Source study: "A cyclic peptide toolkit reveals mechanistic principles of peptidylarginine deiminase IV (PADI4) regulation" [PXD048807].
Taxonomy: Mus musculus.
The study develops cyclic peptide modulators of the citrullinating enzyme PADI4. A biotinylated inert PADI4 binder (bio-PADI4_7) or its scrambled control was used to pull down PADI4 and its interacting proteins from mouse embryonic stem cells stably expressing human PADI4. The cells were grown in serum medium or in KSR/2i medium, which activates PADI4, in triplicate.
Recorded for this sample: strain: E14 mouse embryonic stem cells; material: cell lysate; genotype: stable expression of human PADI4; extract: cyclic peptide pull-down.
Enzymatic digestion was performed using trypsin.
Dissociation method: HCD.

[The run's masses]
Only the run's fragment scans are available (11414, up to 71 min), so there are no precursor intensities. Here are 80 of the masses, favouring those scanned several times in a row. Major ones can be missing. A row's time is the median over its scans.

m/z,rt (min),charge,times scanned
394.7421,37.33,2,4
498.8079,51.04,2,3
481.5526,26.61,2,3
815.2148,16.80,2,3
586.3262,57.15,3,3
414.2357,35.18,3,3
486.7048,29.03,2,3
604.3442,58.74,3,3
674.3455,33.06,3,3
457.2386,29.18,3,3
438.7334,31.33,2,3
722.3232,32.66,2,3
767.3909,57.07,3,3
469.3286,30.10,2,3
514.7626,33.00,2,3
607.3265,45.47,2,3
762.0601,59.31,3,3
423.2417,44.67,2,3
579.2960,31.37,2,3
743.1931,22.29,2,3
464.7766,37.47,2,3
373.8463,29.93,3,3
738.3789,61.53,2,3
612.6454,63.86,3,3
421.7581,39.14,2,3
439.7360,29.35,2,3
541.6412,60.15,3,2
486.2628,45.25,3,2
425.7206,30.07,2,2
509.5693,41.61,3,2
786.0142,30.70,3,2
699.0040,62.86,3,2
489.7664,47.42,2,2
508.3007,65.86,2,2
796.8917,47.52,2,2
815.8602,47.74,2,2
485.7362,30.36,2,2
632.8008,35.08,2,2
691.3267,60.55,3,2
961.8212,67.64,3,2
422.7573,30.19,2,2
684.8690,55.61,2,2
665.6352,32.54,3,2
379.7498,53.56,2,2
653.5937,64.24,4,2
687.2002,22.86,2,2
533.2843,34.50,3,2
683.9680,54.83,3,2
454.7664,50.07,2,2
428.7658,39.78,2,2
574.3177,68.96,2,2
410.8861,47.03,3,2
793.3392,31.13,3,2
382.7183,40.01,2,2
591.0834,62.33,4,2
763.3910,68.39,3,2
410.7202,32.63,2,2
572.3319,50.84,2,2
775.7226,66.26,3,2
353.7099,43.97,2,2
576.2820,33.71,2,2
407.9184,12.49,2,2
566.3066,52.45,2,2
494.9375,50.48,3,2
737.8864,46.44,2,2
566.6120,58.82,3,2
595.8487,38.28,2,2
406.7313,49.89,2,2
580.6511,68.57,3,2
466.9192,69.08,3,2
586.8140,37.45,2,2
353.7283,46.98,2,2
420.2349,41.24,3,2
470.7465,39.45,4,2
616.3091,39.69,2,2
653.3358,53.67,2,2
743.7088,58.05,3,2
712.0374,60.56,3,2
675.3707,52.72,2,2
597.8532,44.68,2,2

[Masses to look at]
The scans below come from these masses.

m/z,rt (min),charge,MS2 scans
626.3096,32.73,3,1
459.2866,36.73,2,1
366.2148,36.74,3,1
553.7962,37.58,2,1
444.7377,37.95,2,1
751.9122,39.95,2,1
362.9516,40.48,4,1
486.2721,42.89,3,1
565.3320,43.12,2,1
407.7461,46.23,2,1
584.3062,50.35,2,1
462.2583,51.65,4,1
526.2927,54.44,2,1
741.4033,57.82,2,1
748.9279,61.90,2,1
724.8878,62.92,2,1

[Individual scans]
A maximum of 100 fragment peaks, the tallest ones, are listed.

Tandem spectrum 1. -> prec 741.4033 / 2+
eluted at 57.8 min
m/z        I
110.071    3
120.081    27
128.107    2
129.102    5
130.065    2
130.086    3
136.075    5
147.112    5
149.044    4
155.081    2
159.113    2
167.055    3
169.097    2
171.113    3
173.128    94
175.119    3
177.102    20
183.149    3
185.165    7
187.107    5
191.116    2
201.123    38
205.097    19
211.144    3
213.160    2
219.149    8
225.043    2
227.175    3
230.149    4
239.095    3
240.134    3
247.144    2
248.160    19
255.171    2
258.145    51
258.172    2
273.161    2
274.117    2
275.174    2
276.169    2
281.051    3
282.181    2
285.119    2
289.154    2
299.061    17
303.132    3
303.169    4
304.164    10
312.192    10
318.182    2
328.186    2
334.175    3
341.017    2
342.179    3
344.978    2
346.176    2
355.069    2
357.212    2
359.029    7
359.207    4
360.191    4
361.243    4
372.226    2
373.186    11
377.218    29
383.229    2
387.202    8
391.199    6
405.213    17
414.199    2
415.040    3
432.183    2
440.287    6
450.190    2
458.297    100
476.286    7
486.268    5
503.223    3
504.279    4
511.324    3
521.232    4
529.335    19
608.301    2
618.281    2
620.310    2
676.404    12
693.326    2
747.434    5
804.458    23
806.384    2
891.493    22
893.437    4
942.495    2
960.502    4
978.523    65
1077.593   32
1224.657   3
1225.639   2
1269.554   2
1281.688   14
Top candidate: SIGFVSSGAFAPLTK, 99%
Fragment ions: 120.081: Imm-F; 129.102: y1-H2O; 130.086: y1-NH3; 147.112: y1; 159.113: VS-CO internal; 169.097: AP internal; 171.113: IG internal; 173.128: a2; 177.102: GF-CO internal; 183.149: PL-CO internal; 187.107: VS internal; 201.123: b2; 205.097: GF internal; 211.144: PL internal; 219.149: FV-CO internal; 230.149: a3; 240.134: b3-H2O; 247.144: FV internal; 248.160: y2; 258.145: b3; 282.181: APL internal; 303.132: SSGA internal; 304.164: GFV internal; 312.192: PLT internal; 318.182: IGF internal; 334.175: FVS internal; 361.243: y3; 377.218: a4; 383.229: APLT internal; 387.202: b4-H2O; 391.199: GFVS internal; 405.213: b4; 440.287: y4-H2O; 458.297: y4; 476.286: a5; 486.268: b5-H2O; 504.279: b5; 511.324: y5-H2O; 529.335: y5; 676.404: y6; 747.434: y7; 804.458: y8; 891.493: y9; 960.502: y10-H2O; 978.523: y10; 1077.593: y11; 1224.657: y12; 1281.688: y13

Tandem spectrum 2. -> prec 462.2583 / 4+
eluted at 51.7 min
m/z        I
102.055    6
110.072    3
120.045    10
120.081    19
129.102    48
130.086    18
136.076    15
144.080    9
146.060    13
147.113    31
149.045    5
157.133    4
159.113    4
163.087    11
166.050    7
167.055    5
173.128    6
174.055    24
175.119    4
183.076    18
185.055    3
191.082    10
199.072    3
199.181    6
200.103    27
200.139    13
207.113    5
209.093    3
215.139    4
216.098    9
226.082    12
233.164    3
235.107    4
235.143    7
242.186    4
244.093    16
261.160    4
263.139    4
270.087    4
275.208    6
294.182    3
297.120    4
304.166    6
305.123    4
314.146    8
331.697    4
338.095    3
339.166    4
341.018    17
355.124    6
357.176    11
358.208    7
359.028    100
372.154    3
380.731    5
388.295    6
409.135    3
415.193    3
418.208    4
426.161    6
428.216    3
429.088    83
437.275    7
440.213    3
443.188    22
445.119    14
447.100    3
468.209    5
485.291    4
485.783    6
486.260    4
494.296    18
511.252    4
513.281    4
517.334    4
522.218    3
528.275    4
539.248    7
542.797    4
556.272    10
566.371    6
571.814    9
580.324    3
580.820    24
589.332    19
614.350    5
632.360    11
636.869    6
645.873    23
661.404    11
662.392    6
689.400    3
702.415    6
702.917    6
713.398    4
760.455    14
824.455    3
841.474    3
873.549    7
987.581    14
Top candidate: AQNELIW(+3.99)NIKDELKK, 90%
Fragment ions: 102.055: Imm-E; 129.102: y1-H2O; 130.086: y1-NH3; 147.113: y1; 183.076: b2-NH3; 200.103: b2; 275.208: y2; 297.120: b3-NH3; 314.146: b3; 339.166: NEL-H2O internal; 357.176: NEL internal; 372.154: QNE internal; 380.731: y6++; 388.295: y3; 415.193: a4; 418.208: IW(+3.99)N internal; 426.161: b4-NH3; 437.275: y7++; 443.188: b4; 485.291: y8-H2O++; 485.783: y8-NH3++; 494.296: y8++; 517.334: y4; 528.275: a5; 539.248: b5-NH3; 556.272: b5; 580.324: y9-H2O++; 580.820: y9-NH3++; 589.332: y9++; 614.350: y5-H2O; 632.360: y5; 636.869: y10-H2O++; 645.873: y10++; 702.415: y11++; 702.917: y11++ iso1; 760.455: y6; 987.581: y8

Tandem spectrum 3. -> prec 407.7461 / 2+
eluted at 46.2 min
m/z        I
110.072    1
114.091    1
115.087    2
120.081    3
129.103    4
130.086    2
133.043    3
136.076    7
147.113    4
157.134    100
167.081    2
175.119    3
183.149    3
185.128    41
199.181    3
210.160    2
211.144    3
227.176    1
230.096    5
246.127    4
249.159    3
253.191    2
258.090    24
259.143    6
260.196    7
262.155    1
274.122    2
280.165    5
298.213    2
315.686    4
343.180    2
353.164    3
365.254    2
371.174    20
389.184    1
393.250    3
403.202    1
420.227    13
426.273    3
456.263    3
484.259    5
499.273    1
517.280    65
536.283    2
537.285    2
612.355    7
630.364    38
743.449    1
Top candidate: AILPC(+57.02)IK, 50%; alternatively AIIPC(+57.02)IK, 50%
Fragment ions for the first candidate: 129.103: y1-H2O; 130.086: y1-NH3; 133.043: Imm-C(cam); 147.113: y1; 157.134: a2; 183.149: LP-CO internal; 185.128: b2; 199.181: IL-CO internal; 211.144: LP internal; 227.176: IL internal; 230.096: PC(+57.02)-CO internal; 246.127: C(+57.02)I-CO internal; 258.090: PC(+57.02) internal; 259.143: y4++; 260.196: y2; 274.122: C(+57.02)I internal; 298.213: b3; 315.686: y5++; 371.174: LPC(+57.02) internal; 403.202: y3-NH3; 420.227: y3; 484.259: ILPC(+57.02) internal; 499.273: y4-H2O; 517.280: y4; 537.285: b5-H2O; 630.364: y5; 743.449: y6

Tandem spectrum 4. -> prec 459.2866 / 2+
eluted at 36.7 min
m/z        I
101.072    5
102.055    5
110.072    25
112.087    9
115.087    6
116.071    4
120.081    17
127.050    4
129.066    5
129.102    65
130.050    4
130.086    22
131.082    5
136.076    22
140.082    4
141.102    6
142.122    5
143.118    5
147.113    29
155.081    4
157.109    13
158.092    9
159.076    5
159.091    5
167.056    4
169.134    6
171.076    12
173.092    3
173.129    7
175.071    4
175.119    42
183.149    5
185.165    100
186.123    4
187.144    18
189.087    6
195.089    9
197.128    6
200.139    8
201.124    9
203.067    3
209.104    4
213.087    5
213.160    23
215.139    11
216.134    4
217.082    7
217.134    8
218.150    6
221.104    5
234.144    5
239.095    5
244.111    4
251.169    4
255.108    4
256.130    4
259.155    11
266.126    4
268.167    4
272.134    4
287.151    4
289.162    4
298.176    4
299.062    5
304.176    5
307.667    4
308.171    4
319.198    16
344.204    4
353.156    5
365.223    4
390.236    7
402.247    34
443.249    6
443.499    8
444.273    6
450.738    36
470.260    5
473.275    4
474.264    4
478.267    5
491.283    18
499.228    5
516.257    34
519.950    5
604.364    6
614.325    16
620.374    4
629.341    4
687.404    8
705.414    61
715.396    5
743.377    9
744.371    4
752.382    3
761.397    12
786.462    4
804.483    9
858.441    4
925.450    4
Top candidate: LVTLTATAK, 99%
Fragment ions: 129.102: y1-H2O; 130.086: y1-NH3; 147.113: y1; 185.165: a2; 200.139: y2-H2O; 201.124: y2-NH3; 213.160: b2; 218.150: y2; 319.198: y3; 344.204: y7-H2O++; 390.236: y4; 473.275: y5-H2O; 491.283: y5; 604.364: y6; 687.404: y7-H2O; 705.414: y7; 804.483: y8

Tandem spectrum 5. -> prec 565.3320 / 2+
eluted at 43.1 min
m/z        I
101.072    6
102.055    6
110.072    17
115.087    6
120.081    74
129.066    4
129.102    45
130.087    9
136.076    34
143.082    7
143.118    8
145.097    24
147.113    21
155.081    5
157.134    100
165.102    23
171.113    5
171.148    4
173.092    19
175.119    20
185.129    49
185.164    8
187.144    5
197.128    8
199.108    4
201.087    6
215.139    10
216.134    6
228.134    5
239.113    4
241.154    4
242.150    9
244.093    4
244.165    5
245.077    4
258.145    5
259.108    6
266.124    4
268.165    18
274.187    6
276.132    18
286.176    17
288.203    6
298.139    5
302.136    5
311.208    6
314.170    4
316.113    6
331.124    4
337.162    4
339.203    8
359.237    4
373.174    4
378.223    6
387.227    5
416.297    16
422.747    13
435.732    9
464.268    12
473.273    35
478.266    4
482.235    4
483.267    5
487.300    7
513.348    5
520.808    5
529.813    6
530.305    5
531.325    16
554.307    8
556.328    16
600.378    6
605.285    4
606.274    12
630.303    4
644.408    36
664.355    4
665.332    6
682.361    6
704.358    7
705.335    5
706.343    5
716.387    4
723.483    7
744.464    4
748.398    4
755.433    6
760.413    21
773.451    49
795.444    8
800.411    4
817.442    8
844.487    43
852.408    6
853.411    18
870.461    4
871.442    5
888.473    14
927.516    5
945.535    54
Top candidate: ALTAEIDRLK, 99%
Fragment ions: 102.055: Imm-E; 129.102: y1-H2O; 130.087: y1-NH3; 145.097: TA-CO internal; 147.113: y1; 155.081: TA-H2O internal; 157.134: a2; 173.092: TA internal; 185.129: b2; 187.144: LT-CO internal; 197.128: LT-H2O internal; 201.087: AE internal; 215.139: LT internal; 268.165: b3-H2O; 286.176: b3; 302.136: TAE internal; 314.170: AEI internal; 339.203: b4-H2O; 378.223: y6-H2O++; 387.227: y6++; 416.297: y3; 422.747: y7++; 464.268: y8-H2O++; 473.273: y8++; 520.808: y9-H2O++; 529.813: y9++; 531.325: y4; 556.328: p-H2O++; 644.408: y5; 755.433: y6-H2O; 773.451: y6; 844.487: y7; 870.461: b8; 927.516: y8-H2O; 945.535: y8
Probable co-eluting peptide: SKVDEAVAVLQAHQAK (3+, m/z 565.31): 216.134: b2; 483.267: y4; 554.307: y5; 682.361: y6; 795.444: y7; 800.411: b8

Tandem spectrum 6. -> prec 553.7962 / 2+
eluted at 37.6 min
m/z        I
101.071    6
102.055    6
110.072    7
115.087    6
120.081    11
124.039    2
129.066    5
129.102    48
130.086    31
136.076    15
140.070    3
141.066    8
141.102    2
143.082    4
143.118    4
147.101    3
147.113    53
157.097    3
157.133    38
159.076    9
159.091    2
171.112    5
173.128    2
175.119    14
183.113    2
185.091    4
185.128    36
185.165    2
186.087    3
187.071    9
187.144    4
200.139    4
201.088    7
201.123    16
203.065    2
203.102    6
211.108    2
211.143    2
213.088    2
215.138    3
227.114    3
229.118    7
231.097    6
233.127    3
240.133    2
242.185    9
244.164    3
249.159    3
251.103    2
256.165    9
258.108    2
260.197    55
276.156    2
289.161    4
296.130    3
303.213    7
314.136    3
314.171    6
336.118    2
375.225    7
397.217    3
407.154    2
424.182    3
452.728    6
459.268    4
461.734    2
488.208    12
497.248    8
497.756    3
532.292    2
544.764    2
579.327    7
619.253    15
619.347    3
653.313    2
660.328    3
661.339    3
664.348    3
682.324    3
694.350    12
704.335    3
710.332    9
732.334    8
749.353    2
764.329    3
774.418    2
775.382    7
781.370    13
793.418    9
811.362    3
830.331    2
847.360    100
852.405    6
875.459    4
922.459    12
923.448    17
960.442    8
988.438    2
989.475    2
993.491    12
Top candidate: IAEVDFEKR, 99%
Fragment ions: 102.055: Imm-E; 120.081: Imm-F; 157.133: a2; 175.119: y1; 185.128: b2; 303.213: y2; 314.171: b3; 397.217: y6++; 452.728: y7-H2O++; 461.734: y7++; 497.248: y8++; 579.327: y4; 694.350: y5; 793.418: y6; 922.459: y7; 993.491: y8
Probable co-eluting peptide: SREDMIDIK (2+, m/z 553.78): 147.113: y1; 260.197: y2; 375.225: y3; 488.208: b4; 619.253: b5; 619.347: y5; 732.334: b6; 847.360: b7; 960.442: b8

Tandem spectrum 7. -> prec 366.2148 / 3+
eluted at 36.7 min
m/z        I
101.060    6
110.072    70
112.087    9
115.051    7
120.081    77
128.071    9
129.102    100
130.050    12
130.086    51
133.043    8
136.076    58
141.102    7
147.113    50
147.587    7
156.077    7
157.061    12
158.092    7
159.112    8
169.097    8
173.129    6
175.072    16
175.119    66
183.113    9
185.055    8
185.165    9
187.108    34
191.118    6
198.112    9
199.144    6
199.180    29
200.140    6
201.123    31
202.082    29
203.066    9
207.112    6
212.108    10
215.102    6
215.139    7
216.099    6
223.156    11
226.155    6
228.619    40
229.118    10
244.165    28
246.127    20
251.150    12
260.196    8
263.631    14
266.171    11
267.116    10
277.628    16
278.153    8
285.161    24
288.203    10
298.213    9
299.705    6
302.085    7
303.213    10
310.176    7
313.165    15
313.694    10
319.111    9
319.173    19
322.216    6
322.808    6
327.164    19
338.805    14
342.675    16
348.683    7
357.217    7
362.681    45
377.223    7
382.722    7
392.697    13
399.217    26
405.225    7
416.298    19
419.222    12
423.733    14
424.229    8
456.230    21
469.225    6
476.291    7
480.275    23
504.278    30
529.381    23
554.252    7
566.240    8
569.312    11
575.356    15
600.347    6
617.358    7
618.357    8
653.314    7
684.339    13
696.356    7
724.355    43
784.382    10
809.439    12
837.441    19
Top candidate: HREMVALLK, 99%
Fragment ions: 110.072: Imm-H; 112.087: Imm-R-NH3; 129.102: y1-H2O; 130.086: y1-NH3; 147.113: y1; 147.587: b2++; 212.108: b3++; 260.196: y2; 266.171: a2; 277.628: b4++; 298.213: ALL internal; 327.164: b5++; 362.681: b6++; 419.222: b7++; 554.252: b4; 653.314: b5; 696.356: a6; 724.355: b6; 809.439: a7; 837.441: b7

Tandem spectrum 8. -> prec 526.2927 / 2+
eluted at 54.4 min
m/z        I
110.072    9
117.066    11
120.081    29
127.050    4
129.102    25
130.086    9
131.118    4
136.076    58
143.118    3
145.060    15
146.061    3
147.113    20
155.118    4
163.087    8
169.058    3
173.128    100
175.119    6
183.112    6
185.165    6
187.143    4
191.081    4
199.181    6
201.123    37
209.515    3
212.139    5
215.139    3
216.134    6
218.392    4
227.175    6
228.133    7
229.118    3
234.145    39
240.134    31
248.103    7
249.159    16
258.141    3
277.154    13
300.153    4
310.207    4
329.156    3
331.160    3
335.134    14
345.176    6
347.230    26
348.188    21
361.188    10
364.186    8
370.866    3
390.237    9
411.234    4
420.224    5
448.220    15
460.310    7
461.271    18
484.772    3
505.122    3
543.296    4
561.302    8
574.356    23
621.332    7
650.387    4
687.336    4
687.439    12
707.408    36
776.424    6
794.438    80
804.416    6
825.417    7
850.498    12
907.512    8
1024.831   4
Top candidate: GSLSGW(+3.99)ILSK, 90%
Fragment ions: 117.066: a2; 127.050: b2-H2O; 129.102: y1-H2O; 130.086: y1-NH3; 145.060: b2; 147.113: y1; 216.134: y2-H2O; 234.145: y2; 240.134: b3-H2O; 258.141: b3; 335.134: SGW(+3.99) internal; 345.176: b4; 347.230: y3; 361.188: GW(+3.99)I internal; 448.220: LSGW(+3.99) internal; 460.310: y4; 650.387: y5; 707.408: y6; 776.424: y7-H2O; 794.438: y7

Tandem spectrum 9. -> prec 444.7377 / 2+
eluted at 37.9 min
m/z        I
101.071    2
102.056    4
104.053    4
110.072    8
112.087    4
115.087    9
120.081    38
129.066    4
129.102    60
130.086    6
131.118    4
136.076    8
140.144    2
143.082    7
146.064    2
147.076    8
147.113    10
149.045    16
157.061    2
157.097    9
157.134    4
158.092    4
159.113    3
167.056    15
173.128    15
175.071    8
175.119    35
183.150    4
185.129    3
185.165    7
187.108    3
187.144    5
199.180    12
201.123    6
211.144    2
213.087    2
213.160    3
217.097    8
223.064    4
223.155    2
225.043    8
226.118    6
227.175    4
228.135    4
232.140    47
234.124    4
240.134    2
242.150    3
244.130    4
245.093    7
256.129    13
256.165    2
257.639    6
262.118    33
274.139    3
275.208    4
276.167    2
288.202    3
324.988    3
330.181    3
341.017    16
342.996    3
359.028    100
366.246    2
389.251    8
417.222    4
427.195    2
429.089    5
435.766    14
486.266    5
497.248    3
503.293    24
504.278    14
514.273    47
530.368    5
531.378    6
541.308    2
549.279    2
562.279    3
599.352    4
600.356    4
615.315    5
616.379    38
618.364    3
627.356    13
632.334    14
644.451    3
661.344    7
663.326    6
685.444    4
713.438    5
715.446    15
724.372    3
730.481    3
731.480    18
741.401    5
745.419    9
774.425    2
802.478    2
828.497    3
Top candidate: FNLPQNR, 99%
Fragment ions: 101.071: Imm-Q; 112.087: Imm-R-NH3; 120.081: Imm-F; 158.092: y1-NH3; 175.119: y1; 234.124: a2; 245.093: b2-NH3; 257.639: y4++; 262.118: b2; 417.222: y3; 497.248: y4-NH3; 514.273: y4; 627.356: y5; 724.372: y6-NH3; 741.401: y6

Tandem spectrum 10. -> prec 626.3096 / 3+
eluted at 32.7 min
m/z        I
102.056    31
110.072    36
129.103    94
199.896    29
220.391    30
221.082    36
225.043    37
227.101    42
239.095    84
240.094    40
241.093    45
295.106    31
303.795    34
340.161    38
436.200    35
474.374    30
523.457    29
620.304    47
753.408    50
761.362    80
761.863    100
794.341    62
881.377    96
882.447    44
Top candidate: KPEPSTLEISDDKC(+57.02)TR picked at isotope +1, 90%
Fragment ions: 102.056: Imm-E; 340.161: y5++; 436.200: y3; 620.304: p-NH3+++; 753.408: b7; 761.362: y13++; 761.863: y13++ iso1; 794.341: y6; 881.377: y7; 882.447: b8

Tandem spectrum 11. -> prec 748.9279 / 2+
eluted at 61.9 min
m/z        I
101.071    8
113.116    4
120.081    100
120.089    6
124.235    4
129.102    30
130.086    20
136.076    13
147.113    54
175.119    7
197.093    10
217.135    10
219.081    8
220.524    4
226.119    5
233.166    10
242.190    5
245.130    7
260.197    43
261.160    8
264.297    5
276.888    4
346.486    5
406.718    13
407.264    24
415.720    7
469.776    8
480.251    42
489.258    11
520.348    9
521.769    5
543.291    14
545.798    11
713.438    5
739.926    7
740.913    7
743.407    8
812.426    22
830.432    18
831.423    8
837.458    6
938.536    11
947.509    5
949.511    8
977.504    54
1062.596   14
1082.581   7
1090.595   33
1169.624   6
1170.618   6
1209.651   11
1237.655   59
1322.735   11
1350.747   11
Top candidate: RIASDSLSFLFIK, 99%
Fragment ions: 120.081: Imm-F; 129.102: y1-H2O; 130.086: y1-NH3; 147.113: y1; 233.166: FL-CO internal; 260.197: y2; 261.160: FL internal; 406.718: b8-H2O++; 407.264: y3; 415.720: b8++; 480.251: b9-H2O++; 489.258: b9++; 520.348: y4; 543.291: b5; 545.798: b10++; 739.926: p-H2O++; 743.407: b7; 812.426: b8-H2O; 830.432: b8; 949.511: a9; 977.504: b9; 1062.596: a10; 1090.595: b10; 1209.651: y11-H2O; 1237.655: b11; 1322.735: y12-H2O; 1350.747: b12

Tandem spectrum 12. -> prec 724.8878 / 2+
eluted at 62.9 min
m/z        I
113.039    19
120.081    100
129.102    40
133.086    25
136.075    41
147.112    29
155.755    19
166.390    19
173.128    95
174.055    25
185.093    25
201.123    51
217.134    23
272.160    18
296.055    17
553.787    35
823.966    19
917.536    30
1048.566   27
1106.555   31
Top candidate: SLAEMSTVLQELK, 90%
Fragment ions: 129.102: y1-H2O; 147.112: y1; 173.128: a2; 201.123: b2; 272.160: b3; 917.536: y8; 1048.566: y9

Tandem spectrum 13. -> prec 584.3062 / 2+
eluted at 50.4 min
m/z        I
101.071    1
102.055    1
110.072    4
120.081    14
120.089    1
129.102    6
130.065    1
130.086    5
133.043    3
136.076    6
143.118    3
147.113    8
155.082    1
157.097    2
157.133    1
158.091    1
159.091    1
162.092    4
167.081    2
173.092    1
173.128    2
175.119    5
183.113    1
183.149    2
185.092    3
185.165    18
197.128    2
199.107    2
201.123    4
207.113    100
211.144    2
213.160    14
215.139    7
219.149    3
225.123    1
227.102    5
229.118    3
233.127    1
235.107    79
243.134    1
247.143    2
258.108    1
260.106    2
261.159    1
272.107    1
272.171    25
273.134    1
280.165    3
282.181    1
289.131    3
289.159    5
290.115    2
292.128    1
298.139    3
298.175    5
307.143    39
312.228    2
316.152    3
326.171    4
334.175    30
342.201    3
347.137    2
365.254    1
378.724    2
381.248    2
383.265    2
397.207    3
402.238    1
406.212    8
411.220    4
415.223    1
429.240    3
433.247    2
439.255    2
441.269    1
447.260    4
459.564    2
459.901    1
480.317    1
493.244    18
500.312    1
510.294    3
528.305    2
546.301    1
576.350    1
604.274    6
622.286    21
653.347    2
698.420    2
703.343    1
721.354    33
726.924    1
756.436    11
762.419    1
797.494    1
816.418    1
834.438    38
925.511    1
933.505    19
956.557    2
Top candidate: SFVLVESVC(+57.02)K, 99%
Fragment ions: 102.055: Imm-E; 120.081: Imm-F; 129.102: y1-H2O; 130.086: y1-NH3; 133.043: Imm-C(cam); 147.113: y1; 185.165: VL-CO internal; 201.123: VE-CO internal; 207.113: a2; 213.160: VL internal; 219.149: FV-CO internal; 229.118: VE internal; 235.107: b2; 247.143: FV internal; 260.106: VC(+57.02) internal; 289.131: y2-H2O; 290.115: y2-NH3; 298.139: VES-H2O internal; 307.143: y2; 312.228: VLV internal; 316.152: VES internal; 334.175: b3; 342.201: LVE internal; 347.137: SVC(+57.02) internal; 406.212: y3; 441.269: VLVE internal; 447.260: b4; 493.244: y4; 604.274: y5-H2O; 622.286: y5; 703.343: y6-H2O; 721.354: y6; 834.438: y7; 933.505: y8

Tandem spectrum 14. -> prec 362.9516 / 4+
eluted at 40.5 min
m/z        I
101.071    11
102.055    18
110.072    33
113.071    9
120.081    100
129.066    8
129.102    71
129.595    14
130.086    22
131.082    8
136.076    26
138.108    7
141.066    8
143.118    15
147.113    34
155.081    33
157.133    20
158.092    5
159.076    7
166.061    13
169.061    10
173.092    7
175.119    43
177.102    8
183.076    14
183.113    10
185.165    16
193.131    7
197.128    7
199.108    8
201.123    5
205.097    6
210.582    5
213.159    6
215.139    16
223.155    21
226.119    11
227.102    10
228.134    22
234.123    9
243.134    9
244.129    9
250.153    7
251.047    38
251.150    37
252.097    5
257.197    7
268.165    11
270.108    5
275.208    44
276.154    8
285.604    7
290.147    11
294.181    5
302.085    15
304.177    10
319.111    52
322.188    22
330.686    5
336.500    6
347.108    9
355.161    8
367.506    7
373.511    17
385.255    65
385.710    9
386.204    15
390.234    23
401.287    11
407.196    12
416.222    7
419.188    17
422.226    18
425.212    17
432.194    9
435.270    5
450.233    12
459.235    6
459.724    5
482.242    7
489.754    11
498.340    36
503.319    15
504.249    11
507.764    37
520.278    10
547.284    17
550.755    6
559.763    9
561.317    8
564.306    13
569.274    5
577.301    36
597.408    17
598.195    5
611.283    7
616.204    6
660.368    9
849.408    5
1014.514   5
Top candidate: AIHLPEQLKEDR, 99%
Fragment ions: 101.071: Imm-Q; 102.055: Imm-E; 110.072: Imm-H; 157.133: a2; 158.092: y1-NH3; 175.119: y1; 290.147: y2; 304.177: b3-H2O; 322.188: b3; 330.686: y5++; 385.710: y6-H2O++; 419.188: y3; 422.226: y10+++; 435.270: b4; 450.233: y7-H2O++; 459.235: y7++; 507.764: y8++; 547.284: y4; 564.306: y9++; 660.368: y5; 1014.514: y8

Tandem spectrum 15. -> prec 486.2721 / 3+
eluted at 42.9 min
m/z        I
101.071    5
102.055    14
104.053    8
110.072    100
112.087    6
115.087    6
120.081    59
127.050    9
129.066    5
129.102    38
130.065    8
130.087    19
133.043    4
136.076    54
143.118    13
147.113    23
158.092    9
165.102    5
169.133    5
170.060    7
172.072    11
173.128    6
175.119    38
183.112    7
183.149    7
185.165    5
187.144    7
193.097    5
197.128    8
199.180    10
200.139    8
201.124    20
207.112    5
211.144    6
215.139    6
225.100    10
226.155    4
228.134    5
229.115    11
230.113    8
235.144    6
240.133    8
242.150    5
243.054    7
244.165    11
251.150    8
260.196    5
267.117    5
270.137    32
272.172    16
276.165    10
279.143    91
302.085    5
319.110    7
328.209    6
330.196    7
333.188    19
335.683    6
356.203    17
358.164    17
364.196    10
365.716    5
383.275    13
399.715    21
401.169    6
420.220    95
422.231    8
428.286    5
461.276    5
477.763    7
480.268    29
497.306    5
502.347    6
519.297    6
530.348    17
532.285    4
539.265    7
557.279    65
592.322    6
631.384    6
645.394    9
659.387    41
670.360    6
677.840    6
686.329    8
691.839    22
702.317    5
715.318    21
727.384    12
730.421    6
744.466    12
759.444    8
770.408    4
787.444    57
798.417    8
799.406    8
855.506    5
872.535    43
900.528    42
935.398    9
Top candidate: RLLFEAGLHSSAR, 99%
Fragment ions: 101.071: AG-CO internal; 102.055: Imm-E; 110.072: Imm-H; 112.087: Imm-R-NH3; 120.081: Imm-F; 129.066: AG internal; 158.092: y1-NH3; 175.119: y1; 225.100: HS internal; 242.150: AGL internal; 251.150: LH internal; 270.137: y5-H2O++; 279.143: y5++; 330.196: b5++; 333.188: y3; 335.683: y6++; 364.196: y7++; 365.716: b6++; 383.275: b3; 399.715: y8++; 420.220: y4; 480.268: p-H2O+++; 502.347: a4; 519.297: b9++; 530.348: b4; 539.265: y5-H2O; 557.279: y5; 659.387: b5; 670.360: y6; 727.384: y7; 730.421: b6; 787.444: b7; 798.417: y8; 872.535: a8; 900.528: b8

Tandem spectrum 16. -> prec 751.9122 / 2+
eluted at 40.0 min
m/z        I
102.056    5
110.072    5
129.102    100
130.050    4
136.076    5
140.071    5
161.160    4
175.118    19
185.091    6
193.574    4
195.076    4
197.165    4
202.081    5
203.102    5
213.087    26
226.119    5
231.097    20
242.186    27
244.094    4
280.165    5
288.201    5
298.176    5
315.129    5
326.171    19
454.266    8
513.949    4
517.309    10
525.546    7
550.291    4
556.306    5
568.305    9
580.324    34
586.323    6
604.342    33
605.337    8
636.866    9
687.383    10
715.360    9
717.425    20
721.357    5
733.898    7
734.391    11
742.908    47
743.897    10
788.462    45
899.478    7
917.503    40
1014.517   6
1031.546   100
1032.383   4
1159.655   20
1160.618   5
Top candidate: ETLKNEALSTQLR, 99%
Fragment ions: 102.056: a1; 175.118: y1; 203.102: a2; 213.087: b2-H2O; 231.097: b2; 242.186: LK internal; 244.094: NE internal; 288.201: y2; 315.129: NEA internal; 326.171: b3-H2O; 454.266: b4-H2O; 517.309: y4; 568.305: b5-H2O; 580.324: y10++; 586.323: b5; 604.342: y5; 636.866: y11++; 687.383: y12++; 715.360: b6; 717.425: y6; 742.908: p-H2O++; 788.462: y7; 899.478: b8; 917.503: y8; 1014.517: y9-NH3; 1031.546: y9

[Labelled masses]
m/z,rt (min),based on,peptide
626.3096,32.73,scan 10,KPEPSTLEISDDKC(+57.02)TR picked at isotope +1
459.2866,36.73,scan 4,LVTLTATAK
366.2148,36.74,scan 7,HREMVALLK
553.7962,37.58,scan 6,IAEVDFEKR
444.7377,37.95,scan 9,FNLPQNR
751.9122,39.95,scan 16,ETLKNEALSTQLR
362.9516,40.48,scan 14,AIHLPEQLKEDR
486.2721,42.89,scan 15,RLLFEAGLHSSAR
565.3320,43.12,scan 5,ALTAEIDRLK
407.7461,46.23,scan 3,AILPC(+57.02)IK (I or L uncertain)
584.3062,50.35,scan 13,SFVLVESVC(+57.02)K
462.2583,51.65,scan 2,AQNELIW(+3.99)NIKDELKK
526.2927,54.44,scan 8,GSLSGW(+3.99)ILSK
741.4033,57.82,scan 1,SIGFVSSGAFAPLTK
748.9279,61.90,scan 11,RIASDSLSFLFIK
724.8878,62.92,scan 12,SLAEMSTVLQELK